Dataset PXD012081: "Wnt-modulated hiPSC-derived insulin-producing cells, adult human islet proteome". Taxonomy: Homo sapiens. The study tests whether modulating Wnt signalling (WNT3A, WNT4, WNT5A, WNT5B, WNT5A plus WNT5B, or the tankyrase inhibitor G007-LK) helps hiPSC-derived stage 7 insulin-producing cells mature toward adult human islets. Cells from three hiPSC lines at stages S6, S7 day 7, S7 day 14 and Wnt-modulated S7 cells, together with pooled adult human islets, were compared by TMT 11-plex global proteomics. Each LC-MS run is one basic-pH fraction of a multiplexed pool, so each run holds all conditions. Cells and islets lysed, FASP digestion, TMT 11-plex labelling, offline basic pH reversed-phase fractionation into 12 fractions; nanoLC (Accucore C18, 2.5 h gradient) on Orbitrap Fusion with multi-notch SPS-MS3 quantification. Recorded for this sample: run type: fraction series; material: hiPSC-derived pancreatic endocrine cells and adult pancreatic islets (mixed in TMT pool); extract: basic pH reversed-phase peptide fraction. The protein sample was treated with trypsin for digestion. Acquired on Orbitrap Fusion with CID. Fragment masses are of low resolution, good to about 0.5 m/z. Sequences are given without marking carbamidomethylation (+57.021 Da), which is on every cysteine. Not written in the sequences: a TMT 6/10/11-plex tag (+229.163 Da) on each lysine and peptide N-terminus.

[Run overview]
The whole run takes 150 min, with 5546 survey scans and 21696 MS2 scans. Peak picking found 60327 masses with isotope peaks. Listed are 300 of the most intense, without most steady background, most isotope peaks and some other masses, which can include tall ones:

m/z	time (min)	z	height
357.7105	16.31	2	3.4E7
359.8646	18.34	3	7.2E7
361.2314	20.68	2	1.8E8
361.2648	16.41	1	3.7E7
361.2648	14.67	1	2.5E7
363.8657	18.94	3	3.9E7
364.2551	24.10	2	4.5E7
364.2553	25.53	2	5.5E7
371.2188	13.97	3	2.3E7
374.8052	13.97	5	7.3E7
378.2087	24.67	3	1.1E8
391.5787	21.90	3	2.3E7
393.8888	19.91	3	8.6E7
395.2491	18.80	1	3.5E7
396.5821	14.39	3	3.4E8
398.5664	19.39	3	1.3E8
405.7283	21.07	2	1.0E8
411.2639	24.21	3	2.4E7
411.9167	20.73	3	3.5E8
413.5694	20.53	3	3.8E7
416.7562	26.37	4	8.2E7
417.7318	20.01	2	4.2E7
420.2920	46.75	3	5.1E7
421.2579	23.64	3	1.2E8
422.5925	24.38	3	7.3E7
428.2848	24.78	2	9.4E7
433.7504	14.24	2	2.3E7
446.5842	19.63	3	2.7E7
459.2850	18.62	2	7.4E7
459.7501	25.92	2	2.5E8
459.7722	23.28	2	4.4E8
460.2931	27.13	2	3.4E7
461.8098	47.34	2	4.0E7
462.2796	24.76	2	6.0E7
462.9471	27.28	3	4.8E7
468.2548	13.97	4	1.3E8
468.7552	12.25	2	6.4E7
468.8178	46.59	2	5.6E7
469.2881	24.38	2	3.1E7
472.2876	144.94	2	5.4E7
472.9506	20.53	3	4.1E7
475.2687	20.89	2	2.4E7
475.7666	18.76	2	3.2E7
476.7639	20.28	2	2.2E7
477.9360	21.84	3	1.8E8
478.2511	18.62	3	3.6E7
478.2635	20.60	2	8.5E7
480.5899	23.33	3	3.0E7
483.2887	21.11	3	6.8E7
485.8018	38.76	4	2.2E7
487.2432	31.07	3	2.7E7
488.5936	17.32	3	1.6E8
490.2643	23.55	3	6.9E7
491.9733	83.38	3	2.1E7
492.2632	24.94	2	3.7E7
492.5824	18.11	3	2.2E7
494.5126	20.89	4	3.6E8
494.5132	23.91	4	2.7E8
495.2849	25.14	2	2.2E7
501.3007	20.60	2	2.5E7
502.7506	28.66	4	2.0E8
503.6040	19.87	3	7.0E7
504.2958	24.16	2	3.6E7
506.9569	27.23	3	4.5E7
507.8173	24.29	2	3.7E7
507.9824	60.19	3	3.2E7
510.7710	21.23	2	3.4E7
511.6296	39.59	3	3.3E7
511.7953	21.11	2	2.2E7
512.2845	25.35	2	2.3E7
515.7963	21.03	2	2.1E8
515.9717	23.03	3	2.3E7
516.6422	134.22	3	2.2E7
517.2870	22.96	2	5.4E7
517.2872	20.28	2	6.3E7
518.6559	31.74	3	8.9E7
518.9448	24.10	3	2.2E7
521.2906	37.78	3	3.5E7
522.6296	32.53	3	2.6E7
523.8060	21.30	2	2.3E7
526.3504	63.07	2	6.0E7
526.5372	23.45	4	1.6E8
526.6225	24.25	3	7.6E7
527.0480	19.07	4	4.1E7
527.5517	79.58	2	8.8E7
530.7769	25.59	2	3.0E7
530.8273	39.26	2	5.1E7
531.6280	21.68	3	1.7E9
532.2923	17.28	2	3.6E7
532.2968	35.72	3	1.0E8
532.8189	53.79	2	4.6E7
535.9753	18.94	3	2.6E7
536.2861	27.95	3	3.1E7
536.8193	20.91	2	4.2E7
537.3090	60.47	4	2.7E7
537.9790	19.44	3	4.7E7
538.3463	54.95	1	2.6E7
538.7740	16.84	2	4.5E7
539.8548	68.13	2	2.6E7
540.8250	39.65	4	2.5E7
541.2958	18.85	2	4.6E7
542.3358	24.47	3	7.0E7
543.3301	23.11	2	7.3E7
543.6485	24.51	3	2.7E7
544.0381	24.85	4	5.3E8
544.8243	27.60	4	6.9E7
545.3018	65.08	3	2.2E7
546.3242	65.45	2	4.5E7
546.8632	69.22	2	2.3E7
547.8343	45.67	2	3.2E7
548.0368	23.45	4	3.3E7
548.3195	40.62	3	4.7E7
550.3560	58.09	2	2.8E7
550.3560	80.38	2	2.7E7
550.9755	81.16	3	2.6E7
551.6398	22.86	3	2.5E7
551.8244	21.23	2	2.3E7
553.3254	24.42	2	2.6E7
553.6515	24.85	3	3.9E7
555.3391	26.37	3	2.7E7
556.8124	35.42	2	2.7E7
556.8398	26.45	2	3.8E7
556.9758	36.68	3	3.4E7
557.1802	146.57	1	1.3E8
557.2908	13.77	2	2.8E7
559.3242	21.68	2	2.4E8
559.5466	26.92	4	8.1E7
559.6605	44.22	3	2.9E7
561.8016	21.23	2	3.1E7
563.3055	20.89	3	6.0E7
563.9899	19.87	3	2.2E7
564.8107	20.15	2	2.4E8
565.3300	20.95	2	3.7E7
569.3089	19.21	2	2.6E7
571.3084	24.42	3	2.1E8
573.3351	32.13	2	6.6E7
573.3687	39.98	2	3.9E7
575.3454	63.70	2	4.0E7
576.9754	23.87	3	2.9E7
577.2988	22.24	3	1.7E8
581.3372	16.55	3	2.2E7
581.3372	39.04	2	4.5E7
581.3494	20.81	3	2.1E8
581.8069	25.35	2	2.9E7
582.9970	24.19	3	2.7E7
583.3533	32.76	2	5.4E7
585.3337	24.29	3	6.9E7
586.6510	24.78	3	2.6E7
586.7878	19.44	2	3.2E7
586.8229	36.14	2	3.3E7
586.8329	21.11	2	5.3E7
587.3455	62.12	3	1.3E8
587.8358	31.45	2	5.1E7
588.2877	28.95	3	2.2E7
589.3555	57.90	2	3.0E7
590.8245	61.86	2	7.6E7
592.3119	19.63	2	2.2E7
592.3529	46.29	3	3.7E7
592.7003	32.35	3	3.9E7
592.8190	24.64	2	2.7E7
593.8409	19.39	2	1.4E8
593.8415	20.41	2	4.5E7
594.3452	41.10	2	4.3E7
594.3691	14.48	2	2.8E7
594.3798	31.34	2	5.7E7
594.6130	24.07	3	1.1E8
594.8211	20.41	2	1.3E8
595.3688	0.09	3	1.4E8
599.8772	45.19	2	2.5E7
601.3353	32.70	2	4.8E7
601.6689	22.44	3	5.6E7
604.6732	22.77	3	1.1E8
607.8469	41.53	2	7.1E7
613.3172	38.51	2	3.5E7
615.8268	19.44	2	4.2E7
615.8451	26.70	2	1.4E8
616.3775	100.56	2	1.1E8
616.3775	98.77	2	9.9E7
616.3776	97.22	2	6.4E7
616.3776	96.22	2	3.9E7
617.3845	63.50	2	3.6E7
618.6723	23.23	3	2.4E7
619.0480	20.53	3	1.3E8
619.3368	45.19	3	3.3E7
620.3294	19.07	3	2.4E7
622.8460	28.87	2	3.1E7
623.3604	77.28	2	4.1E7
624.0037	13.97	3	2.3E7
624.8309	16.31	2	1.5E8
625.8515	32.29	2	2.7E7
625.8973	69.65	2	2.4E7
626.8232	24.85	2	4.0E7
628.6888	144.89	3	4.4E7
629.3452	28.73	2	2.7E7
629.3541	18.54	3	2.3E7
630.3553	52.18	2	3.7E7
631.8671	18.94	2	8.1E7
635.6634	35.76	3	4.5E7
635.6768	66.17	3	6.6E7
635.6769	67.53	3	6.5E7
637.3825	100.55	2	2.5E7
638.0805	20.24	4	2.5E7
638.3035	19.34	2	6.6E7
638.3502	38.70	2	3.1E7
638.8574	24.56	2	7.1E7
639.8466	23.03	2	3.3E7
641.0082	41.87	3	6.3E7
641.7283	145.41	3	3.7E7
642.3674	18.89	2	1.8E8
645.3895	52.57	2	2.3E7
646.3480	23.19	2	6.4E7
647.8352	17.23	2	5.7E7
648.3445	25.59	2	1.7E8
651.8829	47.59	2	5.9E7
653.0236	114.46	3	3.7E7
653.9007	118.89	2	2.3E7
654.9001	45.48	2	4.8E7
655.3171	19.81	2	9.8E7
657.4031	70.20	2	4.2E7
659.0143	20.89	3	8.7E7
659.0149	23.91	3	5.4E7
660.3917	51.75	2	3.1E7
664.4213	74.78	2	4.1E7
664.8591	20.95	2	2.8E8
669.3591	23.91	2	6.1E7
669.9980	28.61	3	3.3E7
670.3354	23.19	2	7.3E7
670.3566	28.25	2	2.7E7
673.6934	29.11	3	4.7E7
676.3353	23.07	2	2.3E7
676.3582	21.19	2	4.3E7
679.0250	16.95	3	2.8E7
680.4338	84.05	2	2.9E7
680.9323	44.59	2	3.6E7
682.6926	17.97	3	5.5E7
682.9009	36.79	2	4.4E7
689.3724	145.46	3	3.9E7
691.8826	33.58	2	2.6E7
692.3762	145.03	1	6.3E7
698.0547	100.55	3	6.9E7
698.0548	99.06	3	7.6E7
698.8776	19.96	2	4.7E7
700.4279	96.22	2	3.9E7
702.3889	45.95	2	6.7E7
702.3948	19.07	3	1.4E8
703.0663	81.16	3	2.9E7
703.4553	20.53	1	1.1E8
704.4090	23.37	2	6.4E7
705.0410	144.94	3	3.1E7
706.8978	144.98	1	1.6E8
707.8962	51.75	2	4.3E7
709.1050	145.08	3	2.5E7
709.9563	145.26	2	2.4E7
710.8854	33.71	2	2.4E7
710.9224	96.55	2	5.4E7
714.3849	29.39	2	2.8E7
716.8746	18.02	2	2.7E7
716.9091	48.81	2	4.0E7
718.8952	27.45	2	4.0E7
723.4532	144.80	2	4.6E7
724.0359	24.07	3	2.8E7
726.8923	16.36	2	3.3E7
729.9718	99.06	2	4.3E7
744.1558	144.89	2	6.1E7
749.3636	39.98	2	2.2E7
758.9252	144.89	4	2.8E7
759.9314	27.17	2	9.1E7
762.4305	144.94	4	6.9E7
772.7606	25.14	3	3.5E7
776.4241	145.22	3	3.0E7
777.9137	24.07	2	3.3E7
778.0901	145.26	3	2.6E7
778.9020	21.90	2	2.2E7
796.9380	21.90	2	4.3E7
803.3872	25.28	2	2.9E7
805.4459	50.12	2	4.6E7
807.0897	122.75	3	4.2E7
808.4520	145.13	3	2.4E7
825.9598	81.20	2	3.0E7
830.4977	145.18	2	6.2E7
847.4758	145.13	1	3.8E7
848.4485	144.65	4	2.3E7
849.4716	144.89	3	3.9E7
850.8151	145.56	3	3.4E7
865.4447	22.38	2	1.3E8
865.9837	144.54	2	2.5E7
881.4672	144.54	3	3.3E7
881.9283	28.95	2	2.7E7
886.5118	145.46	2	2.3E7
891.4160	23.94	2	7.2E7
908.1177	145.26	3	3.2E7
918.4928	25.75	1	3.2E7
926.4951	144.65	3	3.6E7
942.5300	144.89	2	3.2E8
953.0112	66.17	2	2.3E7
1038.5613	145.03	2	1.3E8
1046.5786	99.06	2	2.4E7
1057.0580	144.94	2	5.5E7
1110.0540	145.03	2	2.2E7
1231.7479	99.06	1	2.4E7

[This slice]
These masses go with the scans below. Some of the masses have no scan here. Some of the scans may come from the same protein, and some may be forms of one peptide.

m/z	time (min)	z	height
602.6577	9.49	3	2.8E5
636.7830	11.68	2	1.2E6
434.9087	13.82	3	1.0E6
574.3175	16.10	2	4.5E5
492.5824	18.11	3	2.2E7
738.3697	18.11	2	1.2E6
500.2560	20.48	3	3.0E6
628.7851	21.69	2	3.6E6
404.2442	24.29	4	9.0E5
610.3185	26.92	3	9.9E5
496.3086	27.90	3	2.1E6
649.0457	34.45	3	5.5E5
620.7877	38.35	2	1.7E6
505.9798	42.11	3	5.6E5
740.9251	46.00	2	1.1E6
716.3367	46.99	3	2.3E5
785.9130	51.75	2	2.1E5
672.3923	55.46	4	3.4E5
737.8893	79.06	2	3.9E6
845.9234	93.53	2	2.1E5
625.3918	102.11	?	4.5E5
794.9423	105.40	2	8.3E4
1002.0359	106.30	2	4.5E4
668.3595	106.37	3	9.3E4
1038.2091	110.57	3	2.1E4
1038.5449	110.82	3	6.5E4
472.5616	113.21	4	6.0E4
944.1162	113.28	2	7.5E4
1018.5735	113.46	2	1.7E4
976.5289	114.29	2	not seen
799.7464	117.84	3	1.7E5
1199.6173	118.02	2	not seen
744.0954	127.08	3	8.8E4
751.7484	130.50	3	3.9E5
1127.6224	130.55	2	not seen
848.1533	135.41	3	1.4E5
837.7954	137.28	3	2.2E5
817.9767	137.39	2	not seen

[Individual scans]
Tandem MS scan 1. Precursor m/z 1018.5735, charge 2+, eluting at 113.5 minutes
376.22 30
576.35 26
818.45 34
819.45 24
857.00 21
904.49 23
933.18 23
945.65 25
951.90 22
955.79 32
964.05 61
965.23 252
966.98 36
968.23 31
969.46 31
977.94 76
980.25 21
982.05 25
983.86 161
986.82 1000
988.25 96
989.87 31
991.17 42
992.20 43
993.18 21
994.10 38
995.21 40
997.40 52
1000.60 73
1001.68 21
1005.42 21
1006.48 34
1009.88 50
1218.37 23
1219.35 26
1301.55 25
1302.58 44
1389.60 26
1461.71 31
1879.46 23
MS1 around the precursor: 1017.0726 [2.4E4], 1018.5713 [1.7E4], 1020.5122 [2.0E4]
Interpretation: LASM[+15.9949]SPIGTDLETVK (90%)
From: Dystonin (DST, Q03001)
Ion assignments: 376.22 = y1+, 576.35 = y3+, 818.45 = y5+, 945.65 = b7+

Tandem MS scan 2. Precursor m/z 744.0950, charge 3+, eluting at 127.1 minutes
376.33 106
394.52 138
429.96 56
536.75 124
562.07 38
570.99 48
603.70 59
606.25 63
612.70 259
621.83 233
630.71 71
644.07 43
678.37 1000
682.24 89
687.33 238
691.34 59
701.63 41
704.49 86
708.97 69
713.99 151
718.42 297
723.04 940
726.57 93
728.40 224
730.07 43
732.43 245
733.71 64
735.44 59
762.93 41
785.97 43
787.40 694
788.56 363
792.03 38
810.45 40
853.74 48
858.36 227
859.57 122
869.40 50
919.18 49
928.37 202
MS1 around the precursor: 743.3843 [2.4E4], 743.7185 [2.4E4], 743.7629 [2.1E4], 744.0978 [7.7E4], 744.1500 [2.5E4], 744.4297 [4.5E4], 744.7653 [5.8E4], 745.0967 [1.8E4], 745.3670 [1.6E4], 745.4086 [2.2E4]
Interpretation: APLTSGIDSSTLAPSNLK (90%)
From: Zinc finger protein 217 (ZNF217, O75362)
Ion assignments: 376.33 = y1+, 394.52 = y5++, 429.96 = y6++, 536.75 = b9++ or y8++, 687.33 = b12++, 728.40 = a6+, 787.40 = y5+, 788.56 = y5+ isotope, 858.36 = y6+, 869.40 = b7+, 919.18 = b17-H2O++, 928.37 = b17++

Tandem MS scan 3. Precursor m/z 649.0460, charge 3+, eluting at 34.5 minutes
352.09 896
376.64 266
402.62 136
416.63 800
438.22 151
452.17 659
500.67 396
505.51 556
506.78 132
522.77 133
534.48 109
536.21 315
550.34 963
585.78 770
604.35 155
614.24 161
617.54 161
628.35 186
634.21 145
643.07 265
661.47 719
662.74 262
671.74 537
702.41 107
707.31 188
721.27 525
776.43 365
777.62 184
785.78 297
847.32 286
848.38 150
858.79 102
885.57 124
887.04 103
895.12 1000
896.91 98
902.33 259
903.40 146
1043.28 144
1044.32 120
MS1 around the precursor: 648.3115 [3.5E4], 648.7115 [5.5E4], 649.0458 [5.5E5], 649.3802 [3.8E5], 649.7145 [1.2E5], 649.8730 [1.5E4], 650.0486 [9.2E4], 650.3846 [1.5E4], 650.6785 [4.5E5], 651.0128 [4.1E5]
Interpretation: KDEAPVADGVEK (99%)
From: Neuromodulin (GAP43, P17677)
Ion assignments: 352.09 = b2++, 416.63 = b3++, 452.17 = b4++, 500.67 = b5++, 505.51 = y2+, 522.77 = y8++, 585.78 = b7++, 604.35 = y3+, 661.47 = y4+, 671.74 = b9++, 702.41 = b2+, 721.27 = b10++, 776.43 = y5+, 777.62 = y5+ isotope, 785.78 = b11++, 847.32 = y6+, 848.38 = y6+ isotope, 885.57 = b4-NH3+, 902.33 = b4+, 903.40 = b4+ isotope

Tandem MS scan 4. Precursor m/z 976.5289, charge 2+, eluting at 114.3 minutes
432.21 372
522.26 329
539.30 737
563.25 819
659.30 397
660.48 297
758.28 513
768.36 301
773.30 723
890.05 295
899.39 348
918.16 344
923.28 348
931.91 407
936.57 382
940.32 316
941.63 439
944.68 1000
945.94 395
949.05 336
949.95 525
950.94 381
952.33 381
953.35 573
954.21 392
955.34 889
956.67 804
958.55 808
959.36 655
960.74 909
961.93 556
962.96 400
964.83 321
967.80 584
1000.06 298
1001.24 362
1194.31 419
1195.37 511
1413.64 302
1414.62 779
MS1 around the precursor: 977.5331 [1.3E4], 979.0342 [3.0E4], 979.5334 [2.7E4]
Interpretation: YEHVLEALNDYK (99%)
From: Metal-response element-binding transcription factor 2 (MTF2, Q9Y483)
Ion assignments: 522.26 = b2+, 539.30 = y2+, 659.30 = b3+, 758.28 = b4+, 768.36 = y4+, 952.33 = y6+, 967.80 = precursor-H2O++, 1000.06 = b6+, 1194.31 = y8+, 1413.64 = b10+

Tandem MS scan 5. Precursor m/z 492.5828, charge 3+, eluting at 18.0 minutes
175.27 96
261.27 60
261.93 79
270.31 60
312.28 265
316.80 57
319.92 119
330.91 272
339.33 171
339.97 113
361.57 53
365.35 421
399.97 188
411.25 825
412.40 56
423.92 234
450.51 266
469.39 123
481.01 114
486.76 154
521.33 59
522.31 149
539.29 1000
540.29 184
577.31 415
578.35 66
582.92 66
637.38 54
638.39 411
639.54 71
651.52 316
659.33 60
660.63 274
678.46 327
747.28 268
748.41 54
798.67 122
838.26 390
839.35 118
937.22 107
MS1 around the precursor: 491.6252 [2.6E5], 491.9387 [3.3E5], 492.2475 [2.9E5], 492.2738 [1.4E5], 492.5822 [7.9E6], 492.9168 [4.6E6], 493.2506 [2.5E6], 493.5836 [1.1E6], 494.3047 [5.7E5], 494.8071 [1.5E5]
Interpretation: MSETCVQVHR (99%)
From: Pancreatic secretory granule membrane major glycoprotein GP2 (GP2, P55259)
Ion assignments: 175.27 = y1+, 270.31 = y4++, 312.28 = y2+, 319.92 = y5++, 339.97 = b4++, 399.97 = y6++, 411.25 = y3+, 412.40 = y3+ isotope, 450.51 = y7++, 469.39 = b6++, 486.76 = precursor-H2O+++, 521.33 = y4-H2O+, 522.31 = y4-NH3+, 539.29 = y4+, 540.29 = y4+ isotope, 577.31 = b3+, 578.35 = b3+ isotope, 582.92 = b8++, 638.39 = y5+, 639.54 = y5+ isotope, 651.52 = b9++, 678.46 = b4+, 798.67 = y6+, 838.26 = b5+, 839.35 = b5+ isotope, 937.22 = b6+

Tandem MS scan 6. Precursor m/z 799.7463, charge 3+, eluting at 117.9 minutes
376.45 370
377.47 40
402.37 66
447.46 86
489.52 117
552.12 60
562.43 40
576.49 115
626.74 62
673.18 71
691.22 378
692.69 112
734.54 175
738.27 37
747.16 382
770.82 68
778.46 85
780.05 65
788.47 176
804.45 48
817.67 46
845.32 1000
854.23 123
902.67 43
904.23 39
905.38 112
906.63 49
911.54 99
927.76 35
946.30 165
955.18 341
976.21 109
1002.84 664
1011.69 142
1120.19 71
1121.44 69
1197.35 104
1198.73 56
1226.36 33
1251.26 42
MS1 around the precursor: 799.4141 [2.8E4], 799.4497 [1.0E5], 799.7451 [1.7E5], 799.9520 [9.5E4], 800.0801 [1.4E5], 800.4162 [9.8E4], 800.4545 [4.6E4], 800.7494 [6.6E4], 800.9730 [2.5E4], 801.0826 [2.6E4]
Interpretation: TEDNQSSEMQLTIDSLK (99%)
From: Soluble lamin-associated protein of 75 kDa (FAM169A, Q9Y6X4)
Ion assignments: 376.45 = y1+, 377.47 = y1+ isotope, 489.52 = y2+, 576.49 = y3+, 691.22 = y4+, 747.16 = b11++ or y11++, 788.47 = b12-H2O++, 804.45 = y5+, 854.23 = b13++, 904.23 = b6+, 905.38 = y6+, 911.54 = b14++, 946.30 = b15-H2O++ or b15-NH3++, 955.18 = b15++, 1002.84 = b16-H2O++, 1011.69 = b16++

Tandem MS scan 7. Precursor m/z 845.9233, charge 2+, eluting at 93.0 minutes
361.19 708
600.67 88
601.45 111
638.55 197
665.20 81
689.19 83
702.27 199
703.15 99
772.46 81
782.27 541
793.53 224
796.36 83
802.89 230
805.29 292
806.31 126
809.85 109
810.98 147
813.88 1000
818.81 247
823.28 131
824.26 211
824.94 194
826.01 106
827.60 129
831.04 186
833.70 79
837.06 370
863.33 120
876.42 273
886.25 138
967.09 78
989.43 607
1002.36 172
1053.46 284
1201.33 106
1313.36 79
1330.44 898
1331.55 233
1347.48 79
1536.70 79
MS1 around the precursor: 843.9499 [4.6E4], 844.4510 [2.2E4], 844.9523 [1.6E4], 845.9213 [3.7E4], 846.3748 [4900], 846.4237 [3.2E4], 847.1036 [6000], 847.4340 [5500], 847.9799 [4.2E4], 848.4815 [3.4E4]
Interpretation: NANFEALPEDWR (99%)
From: Formin-binding protein 4 (FNBP4, Q8N3X1)
Ion assignments: 361.19 = y2+, 665.20 = y11-H2O++, 702.27 = y5+, 703.15 = y5+ isotope, 805.29 = b5+, 806.31 = b5+ isotope, 837.06 = precursor-H2O++, 876.42 = b6+, 886.25 = y7+, 989.43 = b7+, 1313.36 = b10-NH3+, 1330.44 = b10+, 1331.55 = b10+ isotope, 1347.48 = y11+

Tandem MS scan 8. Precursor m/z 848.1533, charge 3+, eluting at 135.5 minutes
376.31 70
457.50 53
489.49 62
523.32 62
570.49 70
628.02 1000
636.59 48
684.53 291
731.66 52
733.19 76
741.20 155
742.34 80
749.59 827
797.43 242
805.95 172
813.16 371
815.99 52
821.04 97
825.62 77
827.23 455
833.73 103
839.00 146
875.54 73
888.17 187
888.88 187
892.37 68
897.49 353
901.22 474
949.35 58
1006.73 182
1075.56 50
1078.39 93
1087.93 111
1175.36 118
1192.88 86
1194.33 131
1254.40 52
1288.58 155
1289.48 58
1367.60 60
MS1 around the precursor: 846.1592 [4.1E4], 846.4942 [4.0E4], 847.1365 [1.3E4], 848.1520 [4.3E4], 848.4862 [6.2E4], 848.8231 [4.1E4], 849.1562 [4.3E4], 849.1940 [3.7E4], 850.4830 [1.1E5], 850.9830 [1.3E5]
Interpretation: YYKPEDLPETVPYLK (99%)
From: RNA/RNP complex-1-interacting phosphatase (DUSP11, O75319)
Ion assignments: 376.31 = y1+, 570.49 = b5++, 628.02 = b6++, 684.53 = b7++, 733.19 = b8++, 749.59 = y4+, 797.43 = b9++, 839.00 = b10-H2O++, 888.17 = b11-H2O++, 897.49 = b11++, 949.35 = y6+, 1078.39 = y7+, 1175.36 = y8+, 1254.40 = b6+, 1288.58 = y9+, 1289.48 = y9+ isotope, 1367.60 = b7+

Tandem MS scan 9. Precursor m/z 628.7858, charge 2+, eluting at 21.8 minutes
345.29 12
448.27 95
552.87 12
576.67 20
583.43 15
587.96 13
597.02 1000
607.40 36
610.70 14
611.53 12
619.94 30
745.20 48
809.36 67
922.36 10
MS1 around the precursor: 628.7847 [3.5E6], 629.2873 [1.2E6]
Interpretation: DM[+15.9949]AMDLCR (50%); else DMAM[+15.9949]DLCR (40%)
Localization is not certain.
From: Multifunctional procollagen lysine hydroxylase and glycosyltransferase LH3 (PLOD3, O60568)
Ion assignments, assuming the first: 448.27 = y3+, 619.94 = precursor-H2O++, 809.36 = b5+, 922.36 = b6+

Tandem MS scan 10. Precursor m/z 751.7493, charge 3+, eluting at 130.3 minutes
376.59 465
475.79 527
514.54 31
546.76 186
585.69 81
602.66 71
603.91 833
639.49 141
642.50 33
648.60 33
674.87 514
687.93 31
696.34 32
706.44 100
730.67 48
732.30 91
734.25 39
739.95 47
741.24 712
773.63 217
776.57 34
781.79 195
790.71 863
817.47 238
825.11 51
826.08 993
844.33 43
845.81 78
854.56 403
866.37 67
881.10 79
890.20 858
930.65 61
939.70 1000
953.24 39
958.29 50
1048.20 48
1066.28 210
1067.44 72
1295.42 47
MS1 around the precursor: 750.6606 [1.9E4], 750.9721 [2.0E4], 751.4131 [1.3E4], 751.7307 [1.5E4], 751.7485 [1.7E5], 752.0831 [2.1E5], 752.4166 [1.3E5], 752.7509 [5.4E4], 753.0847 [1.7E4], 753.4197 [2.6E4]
Interpretation: EFTVCSIGTANAVAGAVK (99%)
From: Nuclear pore complex protein Nup160 (NUP160, Q12769)
Ion assignments: 376.59 = y1+, 475.79 = y2+, 546.76 = y3+, 585.69 = y11-H2O++ or y4-H2O+, 639.49 = b10-H2O++, 648.60 = b10++, 674.87 = y5+, 706.44 = b4+, 732.30 = b12-H2O++, 741.24 = b12++, 773.63 = y6+, 781.79 = b13-H2O++, 790.71 = b13++, 826.08 = b14++, 845.81 = b15-H2O++, 854.56 = b15++, 881.10 = b16-H2O++, 890.20 = b16++, 930.65 = b17-H2O++, 939.70 = b17++

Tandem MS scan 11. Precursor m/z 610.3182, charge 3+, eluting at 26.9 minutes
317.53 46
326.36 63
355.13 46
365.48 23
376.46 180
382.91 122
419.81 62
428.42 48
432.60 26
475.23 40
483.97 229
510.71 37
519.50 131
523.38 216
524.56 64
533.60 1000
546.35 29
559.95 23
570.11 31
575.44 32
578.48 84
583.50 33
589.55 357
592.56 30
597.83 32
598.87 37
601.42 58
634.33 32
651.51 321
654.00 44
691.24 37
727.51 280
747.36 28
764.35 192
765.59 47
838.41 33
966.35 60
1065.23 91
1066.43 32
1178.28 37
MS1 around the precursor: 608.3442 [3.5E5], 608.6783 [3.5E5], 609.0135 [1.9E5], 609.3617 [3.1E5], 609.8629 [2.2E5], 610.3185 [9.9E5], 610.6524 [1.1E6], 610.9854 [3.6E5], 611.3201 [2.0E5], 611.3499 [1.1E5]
Interpretation: MSIM[+15.9949]M[+15.9949]LPMEQK (60%); else M[+15.9949]SIMM[+15.9949]LPMEQK (20%)
Localization is not certain.
From: Probable G-protein coupled receptor 142 (GPR142, Q7Z601), if the peptide is right
Ion assignments, assuming the first: 376.46 = y1+, 382.91 = y4++, 428.42 = b5++, 533.60 = b7++, 589.55 = b8-H2O++, 598.87 = b8++, 727.51 = b10++, 747.36 = y4-NH3+, 764.35 = y4+, 1065.23 = b7+, 1066.43 = b7+ isotope

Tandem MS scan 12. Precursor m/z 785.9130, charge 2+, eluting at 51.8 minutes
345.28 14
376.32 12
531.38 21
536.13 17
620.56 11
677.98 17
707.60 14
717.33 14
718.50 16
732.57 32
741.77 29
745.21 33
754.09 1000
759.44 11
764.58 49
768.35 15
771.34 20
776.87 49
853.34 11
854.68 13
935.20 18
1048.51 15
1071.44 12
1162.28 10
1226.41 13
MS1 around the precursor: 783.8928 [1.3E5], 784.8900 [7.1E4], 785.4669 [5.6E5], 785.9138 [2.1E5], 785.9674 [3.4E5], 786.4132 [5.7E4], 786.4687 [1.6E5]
Interpretation: DGEFQELM[+15.9949]K (90%)
From: Mediator of RNA polymerase II transcription subunit 4 (MED4, Q9NPJ6)
Ion assignments: 376.32 = y1+, 531.38 = b3+, 776.87 = precursor-H2O++

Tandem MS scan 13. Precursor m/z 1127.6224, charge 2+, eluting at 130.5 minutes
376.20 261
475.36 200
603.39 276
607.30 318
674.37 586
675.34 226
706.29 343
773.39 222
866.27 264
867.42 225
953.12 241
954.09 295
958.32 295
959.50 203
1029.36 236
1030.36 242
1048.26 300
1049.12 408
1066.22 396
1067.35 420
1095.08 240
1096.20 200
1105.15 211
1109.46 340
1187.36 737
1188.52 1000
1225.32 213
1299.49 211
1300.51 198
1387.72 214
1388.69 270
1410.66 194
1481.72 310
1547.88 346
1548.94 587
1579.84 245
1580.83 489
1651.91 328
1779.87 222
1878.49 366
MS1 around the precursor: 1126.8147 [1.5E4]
Compared with scan 10, the neutral mass is about 1.00 Da heavier. The peaks in common include that scan's b4+, y1+, y2+ and y6+.
Interpretation: EFTVCSIGTAN[+0.9840]AVAGAVK (80%); else EFTVCSIGTANAVAGAVK isolated at M+1 (10%)
The extra dalton could be deamidation or an isotope peak.
From: Nuclear pore complex protein Nup160 (NUP160, Q12769)
Ion assignments, assuming the first: 376.20 = y1+, 475.36 = y2+, 603.39 = y4+, 607.30 = b3+, 674.37 = y5+, 675.34 = y5+ isotope, 706.29 = b4+, 773.39 = y6+, 866.27 = b5+, 953.12 = b6+, 1030.36 = y9+, 1048.26 = b7-H2O+, 1066.22 = b7+, 1188.52 = y11+, 1388.69 = y13+, 1410.66 = b11+, 1481.72 = b12+, 1548.94 = y14+, 1580.83 = b13+, 1651.91 = b14+, 1779.87 = b16+

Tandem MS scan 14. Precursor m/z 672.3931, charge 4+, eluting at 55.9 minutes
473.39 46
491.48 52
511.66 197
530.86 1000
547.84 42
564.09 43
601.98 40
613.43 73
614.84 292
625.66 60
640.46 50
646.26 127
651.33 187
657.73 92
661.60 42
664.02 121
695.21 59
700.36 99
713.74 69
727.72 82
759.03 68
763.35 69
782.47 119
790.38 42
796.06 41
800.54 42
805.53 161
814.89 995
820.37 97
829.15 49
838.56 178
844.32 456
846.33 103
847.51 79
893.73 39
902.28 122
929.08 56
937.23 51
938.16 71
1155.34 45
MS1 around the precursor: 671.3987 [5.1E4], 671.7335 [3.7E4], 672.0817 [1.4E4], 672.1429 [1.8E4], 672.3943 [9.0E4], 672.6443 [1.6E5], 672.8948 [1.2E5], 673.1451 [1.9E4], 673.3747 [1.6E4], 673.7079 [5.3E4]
Interpretation: IATGQIAGVDKDGRPLQPHVR (90%)
From: Echinoderm microtubule-associated protein-like 4 (EML4, Q9HC35)
Ion assignments: 511.66 = y11+++, 700.36 = b5+, 782.47 = y20+++, 805.53 = b12-H2O++ or b19+++, 814.89 = b12++, 838.56 = b20+++, 846.33 = y7+, 902.28 = y14++

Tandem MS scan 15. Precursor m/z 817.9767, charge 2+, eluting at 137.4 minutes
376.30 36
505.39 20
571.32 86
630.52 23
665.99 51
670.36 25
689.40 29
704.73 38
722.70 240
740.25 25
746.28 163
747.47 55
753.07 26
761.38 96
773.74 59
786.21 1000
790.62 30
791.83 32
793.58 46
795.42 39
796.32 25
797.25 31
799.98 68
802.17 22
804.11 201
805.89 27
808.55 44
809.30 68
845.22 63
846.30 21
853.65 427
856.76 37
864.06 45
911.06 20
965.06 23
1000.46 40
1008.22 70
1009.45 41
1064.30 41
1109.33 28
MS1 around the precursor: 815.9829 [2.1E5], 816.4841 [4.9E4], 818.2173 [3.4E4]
Interpretation: LLDVM[+15.9949]ELAEK (90%)
From: Dystonin (DST, Q03001)
Ion assignments: 376.30 = y1+, 505.39 = y2+, 571.32 = b3+, 670.36 = b4+, 689.40 = y4+

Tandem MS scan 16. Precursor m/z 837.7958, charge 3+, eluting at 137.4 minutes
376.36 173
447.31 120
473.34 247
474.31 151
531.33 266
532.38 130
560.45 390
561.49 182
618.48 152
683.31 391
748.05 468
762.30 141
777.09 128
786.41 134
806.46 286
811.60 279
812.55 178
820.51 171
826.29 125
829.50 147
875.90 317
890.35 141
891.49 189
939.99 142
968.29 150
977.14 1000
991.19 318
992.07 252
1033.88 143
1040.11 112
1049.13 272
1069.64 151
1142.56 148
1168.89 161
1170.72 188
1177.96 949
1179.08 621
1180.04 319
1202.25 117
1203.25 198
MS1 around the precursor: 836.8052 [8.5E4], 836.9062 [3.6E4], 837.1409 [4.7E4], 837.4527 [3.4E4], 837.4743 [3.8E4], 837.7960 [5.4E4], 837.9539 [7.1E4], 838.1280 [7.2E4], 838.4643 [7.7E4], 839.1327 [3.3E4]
Interpretation: WDLSKFEEQGASDLAK (99%)
From: Elongation factor-like GTPase 1 (EFL1, Q7Z2Z2)
Ion assignments: 376.36 = y1+, 447.31 = y2+, 531.33 = b2+, 560.45 = y3+, 561.49 = y3+ isotope, 618.48 = b6++, 683.31 = b7++, 762.30 = y5+, 811.60 = b9++, 875.90 = b11++, 891.49 = y12++, 991.19 = y14++

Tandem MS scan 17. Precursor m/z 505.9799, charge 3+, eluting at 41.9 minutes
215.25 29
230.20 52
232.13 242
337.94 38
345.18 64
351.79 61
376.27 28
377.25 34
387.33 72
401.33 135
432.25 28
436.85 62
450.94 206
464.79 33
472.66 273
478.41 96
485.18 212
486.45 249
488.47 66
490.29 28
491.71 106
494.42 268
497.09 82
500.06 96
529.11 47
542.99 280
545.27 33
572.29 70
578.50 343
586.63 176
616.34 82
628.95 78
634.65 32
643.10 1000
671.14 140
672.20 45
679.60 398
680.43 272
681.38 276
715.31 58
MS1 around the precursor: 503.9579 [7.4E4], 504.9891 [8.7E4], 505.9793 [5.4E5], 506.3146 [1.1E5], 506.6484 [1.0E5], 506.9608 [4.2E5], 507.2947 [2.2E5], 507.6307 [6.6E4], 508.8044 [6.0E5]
Interpretation: DKVVALAEGR (99%)
From: ADP-ribosylation factor GTPase-activating protein 1 (ARFGAP1, Q8N6T3)
Ion assignments: 232.13 = y2+, 345.18 = b1+, 351.79 = b2++, 401.33 = b3++, 432.25 = y4+, 450.94 = b4++, 486.45 = b5++, 500.06 = precursor-H2O+++, 542.99 = b6++, 545.27 = y5+, 578.50 = b7++, 586.63 = y9++, 616.34 = y6+, 643.10 = b8++, 715.31 = y7+

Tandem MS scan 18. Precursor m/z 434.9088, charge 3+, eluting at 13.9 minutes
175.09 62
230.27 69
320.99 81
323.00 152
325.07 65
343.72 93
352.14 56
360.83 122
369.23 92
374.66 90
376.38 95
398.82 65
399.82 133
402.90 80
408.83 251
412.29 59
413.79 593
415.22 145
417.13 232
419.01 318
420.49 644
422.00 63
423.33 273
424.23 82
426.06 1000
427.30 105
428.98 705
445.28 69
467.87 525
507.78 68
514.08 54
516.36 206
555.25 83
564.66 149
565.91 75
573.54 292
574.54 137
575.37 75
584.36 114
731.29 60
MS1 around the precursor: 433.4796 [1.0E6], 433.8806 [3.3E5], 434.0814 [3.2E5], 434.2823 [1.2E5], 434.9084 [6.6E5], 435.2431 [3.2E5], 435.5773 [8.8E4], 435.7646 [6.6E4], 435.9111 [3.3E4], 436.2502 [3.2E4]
Interpretation: RTNFEGPPR (99%)
From: Fibronectin type III and SPRY domain-containing protein 1 (FSD1, Q9BTV5)
Ion assignments: 175.09 = y1+, 369.23 = y3+, 374.66 = b4++, 399.82 = y7-H2O++, 408.83 = y7++, 426.06 = y4+, 428.98 = precursor-H2O+++, 467.87 = b6++, 516.36 = b7++, 555.25 = y5+, 564.66 = b8++, 584.36 = b3-NH3+, 731.29 = b4-NH3+

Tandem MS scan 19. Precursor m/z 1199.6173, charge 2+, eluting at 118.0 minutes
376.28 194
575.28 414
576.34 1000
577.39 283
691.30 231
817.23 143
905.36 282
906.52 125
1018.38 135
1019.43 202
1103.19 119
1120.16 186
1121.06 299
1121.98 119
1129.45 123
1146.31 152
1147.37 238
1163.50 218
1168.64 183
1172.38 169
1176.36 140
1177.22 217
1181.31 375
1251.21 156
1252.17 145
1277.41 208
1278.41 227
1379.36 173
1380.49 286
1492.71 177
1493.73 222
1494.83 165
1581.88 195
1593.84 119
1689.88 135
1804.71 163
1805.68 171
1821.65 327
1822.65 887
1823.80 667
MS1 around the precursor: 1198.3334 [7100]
Interpretation: TEDNQSSEMQLTIDSLK isolated at M+1 (99%)
From: Soluble lamin-associated protein of 75 kDa (FAM169A, Q9Y6X4)
Ion assignments: 376.28 = y1+, 575.28 = b3+, 576.34 = y3+, 577.39 = y3+ isotope, 691.30 = y4+, 817.23 = b5+, 905.36 = y6+, 906.52 = y6+ isotope, 1018.38 = y7+, 1103.19 = b8-NH3+, 1120.16 = b8+, 1129.45 = y8-NH3+, 1146.31 = y8+, 1251.21 = b9+, 1252.17 = b9+ isotope, 1277.41 = y9+, 1379.36 = b10+, 1492.71 = b11+, 1493.73 = y11+, 1494.83 = y11+ isotope, 1804.71 = b14-NH3+ or y14-H2O+, 1821.65 = b14+, 1822.65 = y14+, 1823.80 = y14+ isotope

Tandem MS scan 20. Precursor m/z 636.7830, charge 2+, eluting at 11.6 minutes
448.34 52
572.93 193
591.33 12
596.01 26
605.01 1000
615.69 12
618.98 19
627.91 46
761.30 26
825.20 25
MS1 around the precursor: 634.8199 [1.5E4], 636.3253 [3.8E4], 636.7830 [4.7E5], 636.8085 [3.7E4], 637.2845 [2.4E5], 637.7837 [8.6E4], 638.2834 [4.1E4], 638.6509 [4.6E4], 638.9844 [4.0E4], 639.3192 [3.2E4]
Interpretation: DM[+15.9949]AM[+15.9949]DLCR (60%)
From: Multifunctional procollagen lysine hydroxylase and glycosyltransferase LH3 (PLOD3, O60568), if the peptide is right
Ion assignments: 448.34 = y3+, 627.91 = precursor-H2O++, 825.20 = b5+

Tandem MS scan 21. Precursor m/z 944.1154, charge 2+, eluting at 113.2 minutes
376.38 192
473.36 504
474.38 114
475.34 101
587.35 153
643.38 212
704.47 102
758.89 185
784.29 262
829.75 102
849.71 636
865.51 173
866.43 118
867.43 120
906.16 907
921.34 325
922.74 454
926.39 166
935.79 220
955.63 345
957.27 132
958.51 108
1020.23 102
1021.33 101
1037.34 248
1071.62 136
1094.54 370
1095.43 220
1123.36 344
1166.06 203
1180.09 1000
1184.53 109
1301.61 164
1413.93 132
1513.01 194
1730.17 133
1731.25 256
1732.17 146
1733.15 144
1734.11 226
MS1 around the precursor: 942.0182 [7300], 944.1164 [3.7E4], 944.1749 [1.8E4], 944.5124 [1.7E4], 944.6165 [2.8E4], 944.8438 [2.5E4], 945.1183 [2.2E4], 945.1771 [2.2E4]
Interpretation: KIQEILTQVK (90%)
From: Insulin-like growth factor 2 mRNA-binding protein 3 (IGF2BP3, O00425)
Ion assignments: 376.38 = y1+, 587.35 = b1+, 704.47 = y4+

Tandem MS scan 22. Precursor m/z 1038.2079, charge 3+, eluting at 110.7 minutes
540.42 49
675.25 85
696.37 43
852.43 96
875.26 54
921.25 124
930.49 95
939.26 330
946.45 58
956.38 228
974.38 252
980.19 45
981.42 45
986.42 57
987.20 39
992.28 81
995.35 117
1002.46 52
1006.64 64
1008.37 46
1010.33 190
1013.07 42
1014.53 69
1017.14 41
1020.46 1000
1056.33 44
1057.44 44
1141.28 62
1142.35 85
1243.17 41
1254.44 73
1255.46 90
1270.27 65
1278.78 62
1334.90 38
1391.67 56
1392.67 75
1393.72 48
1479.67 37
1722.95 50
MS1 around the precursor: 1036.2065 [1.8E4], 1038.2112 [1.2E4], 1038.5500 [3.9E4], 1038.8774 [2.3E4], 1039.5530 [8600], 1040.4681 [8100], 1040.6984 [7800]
Interpretation: SSGDTSSEVSTVELLHLQQQQALQAAR (90%)
From: Forkhead box protein P2 (FOXP2, O15409)
Ion assignments: 696.37 = y12++, 852.43 = b15-H2O++, 921.25 = b16-H2O++ or b16-NH3++, 974.38 = y17++, 980.19 = b8+, 986.42 = b17++, 995.35 = y9-H2O+, 1008.37 = y18-H2O++, 1141.28 = y10+, 1254.44 = y11+, 1391.67 = y12+

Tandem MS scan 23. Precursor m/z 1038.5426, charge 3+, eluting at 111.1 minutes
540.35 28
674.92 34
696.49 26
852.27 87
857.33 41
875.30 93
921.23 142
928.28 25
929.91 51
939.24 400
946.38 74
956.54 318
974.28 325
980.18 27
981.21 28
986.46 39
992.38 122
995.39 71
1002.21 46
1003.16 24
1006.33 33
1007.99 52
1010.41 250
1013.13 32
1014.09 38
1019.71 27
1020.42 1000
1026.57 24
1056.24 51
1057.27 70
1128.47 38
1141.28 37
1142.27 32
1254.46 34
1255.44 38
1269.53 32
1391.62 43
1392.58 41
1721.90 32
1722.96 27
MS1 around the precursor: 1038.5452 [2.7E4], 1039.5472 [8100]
Interpretation: SSGDTSSEVSTVELLHLQQQQALQAAR isolated at M+1 (90%)
From: Forkhead box protein P2 (FOXP2, O15409)
Ion assignments: 696.49 = y12++, 852.27 = b15-H2O++, 921.23 = b16-H2O++, 929.91 = b16++, 974.28 = y17++, 986.46 = b17++, 1391.62 = y12+, 1392.58 = y12+ isotope, 1721.90 = b15+, 1722.96 = b15+ isotope

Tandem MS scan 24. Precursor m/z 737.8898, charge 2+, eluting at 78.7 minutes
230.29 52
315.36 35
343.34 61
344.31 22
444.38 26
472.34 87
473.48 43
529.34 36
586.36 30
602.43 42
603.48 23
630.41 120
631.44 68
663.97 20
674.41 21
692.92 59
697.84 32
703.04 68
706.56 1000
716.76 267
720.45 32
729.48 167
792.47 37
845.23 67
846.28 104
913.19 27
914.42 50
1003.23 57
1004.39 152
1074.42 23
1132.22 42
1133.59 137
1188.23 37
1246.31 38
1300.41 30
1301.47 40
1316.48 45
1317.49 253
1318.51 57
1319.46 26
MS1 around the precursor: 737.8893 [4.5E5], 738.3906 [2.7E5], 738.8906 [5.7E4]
Interpretation: LEGTPWCNLR (99%)
From: Pancreatic secretory granule membrane major glycoprotein GP2 (GP2, P55259)
Ion assignments: 315.36 = a1+, 343.34 = b1+, 444.38 = a2+, 472.34 = b2+, 529.34 = b3+, 602.43 = a4+, 630.41 = b4+, 845.23 = y6+, 1003.23 = y8+, 1300.41 = b9+

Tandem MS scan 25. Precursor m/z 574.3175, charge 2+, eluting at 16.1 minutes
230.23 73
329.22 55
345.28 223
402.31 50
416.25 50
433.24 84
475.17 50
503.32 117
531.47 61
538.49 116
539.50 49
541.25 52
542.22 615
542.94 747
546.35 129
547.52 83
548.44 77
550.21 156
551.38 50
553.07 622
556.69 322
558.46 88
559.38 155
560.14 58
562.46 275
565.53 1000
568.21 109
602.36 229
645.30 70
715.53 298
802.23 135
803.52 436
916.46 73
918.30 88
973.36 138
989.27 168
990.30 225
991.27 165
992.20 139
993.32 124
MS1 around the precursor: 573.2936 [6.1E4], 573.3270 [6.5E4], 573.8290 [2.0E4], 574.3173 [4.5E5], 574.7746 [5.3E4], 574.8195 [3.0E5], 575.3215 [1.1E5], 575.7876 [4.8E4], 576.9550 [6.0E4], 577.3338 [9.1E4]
Interpretation: DGTVLSGGGR (99%)
From: Echinoderm microtubule-associated protein-like 3 (EML3, Q32P44)
Ion assignments: 329.22 = y4-NH3+, 345.28 = b1+, 402.31 = b2+, 416.25 = y5-NH3+, 433.24 = y5+, 475.17 = a3+, 503.32 = b3+, 546.35 = y6+, 565.53 = precursor-H2O++, 602.36 = b4+, 645.30 = y7+, 715.53 = b5+, 803.52 = y9+, 916.46 = b8+

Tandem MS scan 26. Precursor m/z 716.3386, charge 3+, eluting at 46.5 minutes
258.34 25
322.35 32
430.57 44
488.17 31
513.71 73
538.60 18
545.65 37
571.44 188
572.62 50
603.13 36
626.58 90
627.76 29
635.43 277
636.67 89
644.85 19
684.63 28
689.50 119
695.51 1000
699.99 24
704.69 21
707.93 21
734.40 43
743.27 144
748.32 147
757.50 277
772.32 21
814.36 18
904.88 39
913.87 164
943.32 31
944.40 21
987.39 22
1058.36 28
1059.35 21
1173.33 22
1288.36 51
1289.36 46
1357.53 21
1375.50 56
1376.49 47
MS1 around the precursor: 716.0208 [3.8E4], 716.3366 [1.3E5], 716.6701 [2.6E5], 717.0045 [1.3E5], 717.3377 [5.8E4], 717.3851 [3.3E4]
Interpretation: GIIIMGEDDDSHPSEM[+15.9949]R (99%)
From: PITH domain-containing protein 1 (PITHD1, Q9GZP4)
Ion assignments: 322.35 = y2+, 603.13 = y10++, 626.58 = b4+, 627.76 = b4+ isotope, 635.43 = y5+, 695.51 = y12++, 757.50 = b5+, 772.32 = y6+, 913.87 = b15++

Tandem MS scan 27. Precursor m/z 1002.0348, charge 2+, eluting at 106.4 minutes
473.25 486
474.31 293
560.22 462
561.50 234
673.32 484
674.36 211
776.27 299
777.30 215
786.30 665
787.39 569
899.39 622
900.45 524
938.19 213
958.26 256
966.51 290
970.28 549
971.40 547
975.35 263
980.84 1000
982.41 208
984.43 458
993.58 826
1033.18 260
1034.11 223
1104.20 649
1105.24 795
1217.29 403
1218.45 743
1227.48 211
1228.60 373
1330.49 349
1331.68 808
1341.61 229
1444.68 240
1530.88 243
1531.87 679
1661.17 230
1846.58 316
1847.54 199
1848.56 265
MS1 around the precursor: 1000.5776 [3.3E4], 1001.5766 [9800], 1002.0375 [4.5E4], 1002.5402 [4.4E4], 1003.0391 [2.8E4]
Interpretation: NESILLAQEISNEASR (90%)
From: Ubiquitin carboxyl-terminal hydrolase 9Y (USP9Y, O00507)
Ion assignments: 473.25 = b2+, 560.22 = b3+, 673.32 = b4+, 674.36 = b4+ isotope, 776.27 = y7+, 786.30 = b5+, 899.39 = b6+, 970.28 = b7+, 1033.18 = y9+, 1104.20 = y10+, 1217.29 = y11+, 1227.48 = b9+, 1330.49 = y12+, 1530.88 = y14+

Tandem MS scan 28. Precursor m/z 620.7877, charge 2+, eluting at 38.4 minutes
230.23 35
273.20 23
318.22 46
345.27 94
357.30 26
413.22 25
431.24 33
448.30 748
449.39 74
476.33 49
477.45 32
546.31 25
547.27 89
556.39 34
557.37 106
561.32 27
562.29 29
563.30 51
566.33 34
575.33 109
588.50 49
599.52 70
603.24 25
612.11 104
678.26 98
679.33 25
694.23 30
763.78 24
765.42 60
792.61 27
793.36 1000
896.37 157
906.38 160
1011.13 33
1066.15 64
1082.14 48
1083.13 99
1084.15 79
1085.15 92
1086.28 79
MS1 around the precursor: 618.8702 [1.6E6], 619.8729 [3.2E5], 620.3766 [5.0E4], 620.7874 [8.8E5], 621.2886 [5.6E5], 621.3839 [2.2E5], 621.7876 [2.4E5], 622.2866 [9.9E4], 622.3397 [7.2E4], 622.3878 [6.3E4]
Interpretation: DMAMDLCR (99%)
From: Multifunctional procollagen lysine hydroxylase and glycosyltransferase LH3 (PLOD3, O60568)
Ion assignments: 318.22 = y2-NH3+, 345.27 = b1+, 431.24 = y3-NH3+, 448.30 = y3+ or a2+, 476.33 = b2+, 546.31 = y4-NH3+, 547.27 = b3+, 563.30 = y4+, 612.11 = precursor-H2O++, 678.26 = b4+, 679.33 = b4+ isotope, 694.23 = y5+, 793.36 = b5+, 896.37 = y7+, 906.38 = b6+

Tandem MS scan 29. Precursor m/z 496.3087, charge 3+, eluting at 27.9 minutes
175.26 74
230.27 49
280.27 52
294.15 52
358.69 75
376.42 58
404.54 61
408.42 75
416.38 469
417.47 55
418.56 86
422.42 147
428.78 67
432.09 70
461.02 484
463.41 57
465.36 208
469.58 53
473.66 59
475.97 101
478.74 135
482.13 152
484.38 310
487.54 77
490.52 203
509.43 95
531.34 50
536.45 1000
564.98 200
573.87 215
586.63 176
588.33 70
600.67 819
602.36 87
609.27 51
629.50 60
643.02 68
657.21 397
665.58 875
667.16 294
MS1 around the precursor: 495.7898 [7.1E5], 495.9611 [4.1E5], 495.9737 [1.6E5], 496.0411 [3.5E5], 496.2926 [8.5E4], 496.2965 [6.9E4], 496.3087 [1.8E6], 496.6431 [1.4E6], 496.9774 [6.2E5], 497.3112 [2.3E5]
Interpretation: KQQLDGALR (99%)
From: Dystonin (DST, Q03001)
Ion assignments: 175.26 = y1+, 416.38 = y4+, 417.47 = y4+ isotope, 422.42 = b3++, 478.74 = b4++, 490.52 = precursor-H2O+++, 531.34 = y5+, 536.45 = b5++, 564.98 = b6++, 600.67 = b7++, 657.21 = b8++

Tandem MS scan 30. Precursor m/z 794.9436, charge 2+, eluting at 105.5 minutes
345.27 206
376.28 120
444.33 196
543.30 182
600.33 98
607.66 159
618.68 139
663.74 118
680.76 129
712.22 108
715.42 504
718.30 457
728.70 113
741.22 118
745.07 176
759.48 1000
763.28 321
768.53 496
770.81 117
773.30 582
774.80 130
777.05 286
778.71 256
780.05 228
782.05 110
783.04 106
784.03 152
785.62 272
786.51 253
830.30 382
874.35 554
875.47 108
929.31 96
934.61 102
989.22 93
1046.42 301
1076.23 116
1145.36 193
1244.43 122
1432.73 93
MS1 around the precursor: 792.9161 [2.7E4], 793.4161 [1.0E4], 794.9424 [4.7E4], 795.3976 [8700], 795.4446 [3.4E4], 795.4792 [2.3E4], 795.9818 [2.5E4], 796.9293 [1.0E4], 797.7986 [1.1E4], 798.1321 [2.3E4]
Interpretation: DVVGN[+0.9840]DVATILSR (99%)
From: Actin-binding protein WASF2 (WASF2, Q9Y6W5)
Ion assignments: 345.27 = b1+, 444.33 = b2+, 543.30 = b3+, 600.33 = b4+, 715.42 = b5+, 759.48 = y7+, 830.30 = b6+, 874.35 = y8+, 875.47 = y8+ isotope, 929.31 = b7+, 989.22 = y9+, 1046.42 = y10+, 1145.36 = y11+, 1244.43 = y12+

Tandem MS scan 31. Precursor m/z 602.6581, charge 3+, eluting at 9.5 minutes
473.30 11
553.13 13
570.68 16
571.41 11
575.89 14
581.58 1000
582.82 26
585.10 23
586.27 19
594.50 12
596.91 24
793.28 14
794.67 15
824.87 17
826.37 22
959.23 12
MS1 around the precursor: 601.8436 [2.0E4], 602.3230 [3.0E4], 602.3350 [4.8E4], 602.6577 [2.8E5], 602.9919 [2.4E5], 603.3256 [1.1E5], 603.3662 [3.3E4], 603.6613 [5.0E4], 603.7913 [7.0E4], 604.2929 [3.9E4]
Interpretation: GEEASQAQM[+15.9949]RPK (60%)
From: Dystonin (DST, Q03001), if the peptide is right
Ion assignments: 596.91 = precursor-H2O+++

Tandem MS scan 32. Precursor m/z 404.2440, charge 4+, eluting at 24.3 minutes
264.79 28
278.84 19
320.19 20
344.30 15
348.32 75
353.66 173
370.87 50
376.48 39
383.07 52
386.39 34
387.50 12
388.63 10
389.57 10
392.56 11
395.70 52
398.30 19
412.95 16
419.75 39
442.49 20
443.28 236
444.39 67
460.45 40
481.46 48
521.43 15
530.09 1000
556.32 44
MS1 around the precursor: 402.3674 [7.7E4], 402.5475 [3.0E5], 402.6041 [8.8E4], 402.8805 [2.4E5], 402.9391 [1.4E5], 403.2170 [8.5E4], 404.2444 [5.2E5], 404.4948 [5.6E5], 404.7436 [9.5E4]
Interpretation: NVIPHEYRK (99%)
From: Exonuclease 3'-5' domain-containing protein 2 (EXD2, Q9NVH0)
Ion assignments: 353.66 = y6+++, 376.48 = y1+, 443.28 = b2+, 444.39 = b2+ isotope, 460.45 = b6++, 481.46 = y5++, 530.09 = y6++, 556.32 = b3+

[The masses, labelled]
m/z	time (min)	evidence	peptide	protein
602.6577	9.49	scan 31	GEEASQAQM[+15.9949]RPK (uncertain)	DST, if the peptide is right
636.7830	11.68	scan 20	DM[+15.9949]AM[+15.9949]DLCR (uncertain)	PLOD3, if the peptide is right
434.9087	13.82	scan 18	RTNFEGPPR	FSD1
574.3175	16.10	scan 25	DGTVLSGGGR	EML3
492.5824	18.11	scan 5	MSETCVQVHR	GP2
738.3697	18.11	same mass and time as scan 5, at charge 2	MSETCVQVHR	GP2
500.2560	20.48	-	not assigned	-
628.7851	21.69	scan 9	DM[+15.9949]AMDLCR (site uncertain)	PLOD3
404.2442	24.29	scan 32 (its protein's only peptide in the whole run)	NVIPHEYRK	EXD2 (rests on one peptide)
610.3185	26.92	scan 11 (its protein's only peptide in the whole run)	MSIM[+15.9949]M[+15.9949]LPMEQK (uncertain)	GPR142, if the peptide is right (rests on one peptide)
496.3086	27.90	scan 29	KQQLDGALR	DST
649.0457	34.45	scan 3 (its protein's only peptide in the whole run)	KDEAPVADGVEK	GAP43 (rests on one peptide)
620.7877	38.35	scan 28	DMAMDLCR	PLOD3
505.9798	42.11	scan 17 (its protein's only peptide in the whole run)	DKVVALAEGR	ARFGAP1 (rests on one peptide)
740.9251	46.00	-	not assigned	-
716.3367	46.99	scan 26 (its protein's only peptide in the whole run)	GIIIMGEDDDSHPSEM[+15.9949]R	PITHD1 (rests on one peptide)
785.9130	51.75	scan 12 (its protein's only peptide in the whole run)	DGEFQELM[+15.9949]K	MED4 (rests on one peptide)
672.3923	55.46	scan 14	IATGQIAGVDKDGRPLQPHVR	EML4
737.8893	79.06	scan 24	LEGTPWCNLR	GP2
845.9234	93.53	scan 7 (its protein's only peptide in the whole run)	NANFEALPEDWR	FNBP4 (rests on one peptide)
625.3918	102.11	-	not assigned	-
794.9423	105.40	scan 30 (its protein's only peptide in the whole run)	DVVGN[+0.9840]DVATILSR	WASF2 (rests on one peptide)
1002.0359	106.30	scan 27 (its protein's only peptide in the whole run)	NESILLAQEISNEASR	USP9Y (rests on one peptide)
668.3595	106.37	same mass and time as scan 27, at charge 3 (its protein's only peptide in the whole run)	NESILLAQEISNEASR	USP9Y (rests on one peptide)
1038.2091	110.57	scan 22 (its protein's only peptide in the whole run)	SSGDTSSEVSTVELLHLQQQQALQAAR	FOXP2 (rests on one peptide)
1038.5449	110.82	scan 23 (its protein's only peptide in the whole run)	SSGDTSSEVSTVELLHLQQQQALQAAR isolated at M+1	FOXP2 (rests on one peptide)
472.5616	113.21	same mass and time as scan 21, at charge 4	KIQEILTQVK	IGF2BP3
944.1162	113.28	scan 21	KIQEILTQVK	IGF2BP3
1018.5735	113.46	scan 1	LASM[+15.9949]SPIGTDLETVK	DST
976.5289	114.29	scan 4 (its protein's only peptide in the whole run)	YEHVLEALNDYK	MTF2 (rests on one peptide)
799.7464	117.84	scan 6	TEDNQSSEMQLTIDSLK	FAM169A
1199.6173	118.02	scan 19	TEDNQSSEMQLTIDSLK isolated at M+1	FAM169A
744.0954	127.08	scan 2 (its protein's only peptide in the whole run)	APLTSGIDSSTLAPSNLK	ZNF217 (rests on one peptide)
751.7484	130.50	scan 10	EFTVCSIGTANAVAGAVK	NUP160
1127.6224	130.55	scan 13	EFTVCSIGTAN[+0.9840]AVAGAVK (uncertain)	NUP160
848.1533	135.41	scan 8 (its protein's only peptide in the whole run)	YYKPEDLPETVPYLK	DUSP11 (rests on one peptide)
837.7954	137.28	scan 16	WDLSKFEEQGASDLAK	EFL1
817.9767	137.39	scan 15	LLDVM[+15.9949]ELAEK	DST

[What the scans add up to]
- Scans 1, 15 and 29: 3 peptides of Dystonin (DST, Q03001). These scans cover residues 6153-6162, 6290-6304 and 6478-6486 of its 7570 residues. Scan 31 may belong here too.
- Scans 5 and 24: 2 peptides of Pancreatic secretory granule membrane major glycoprotein GP2 (GP2, P55259). These scans cover residues 103-112 and 166-175 of its 537 residues.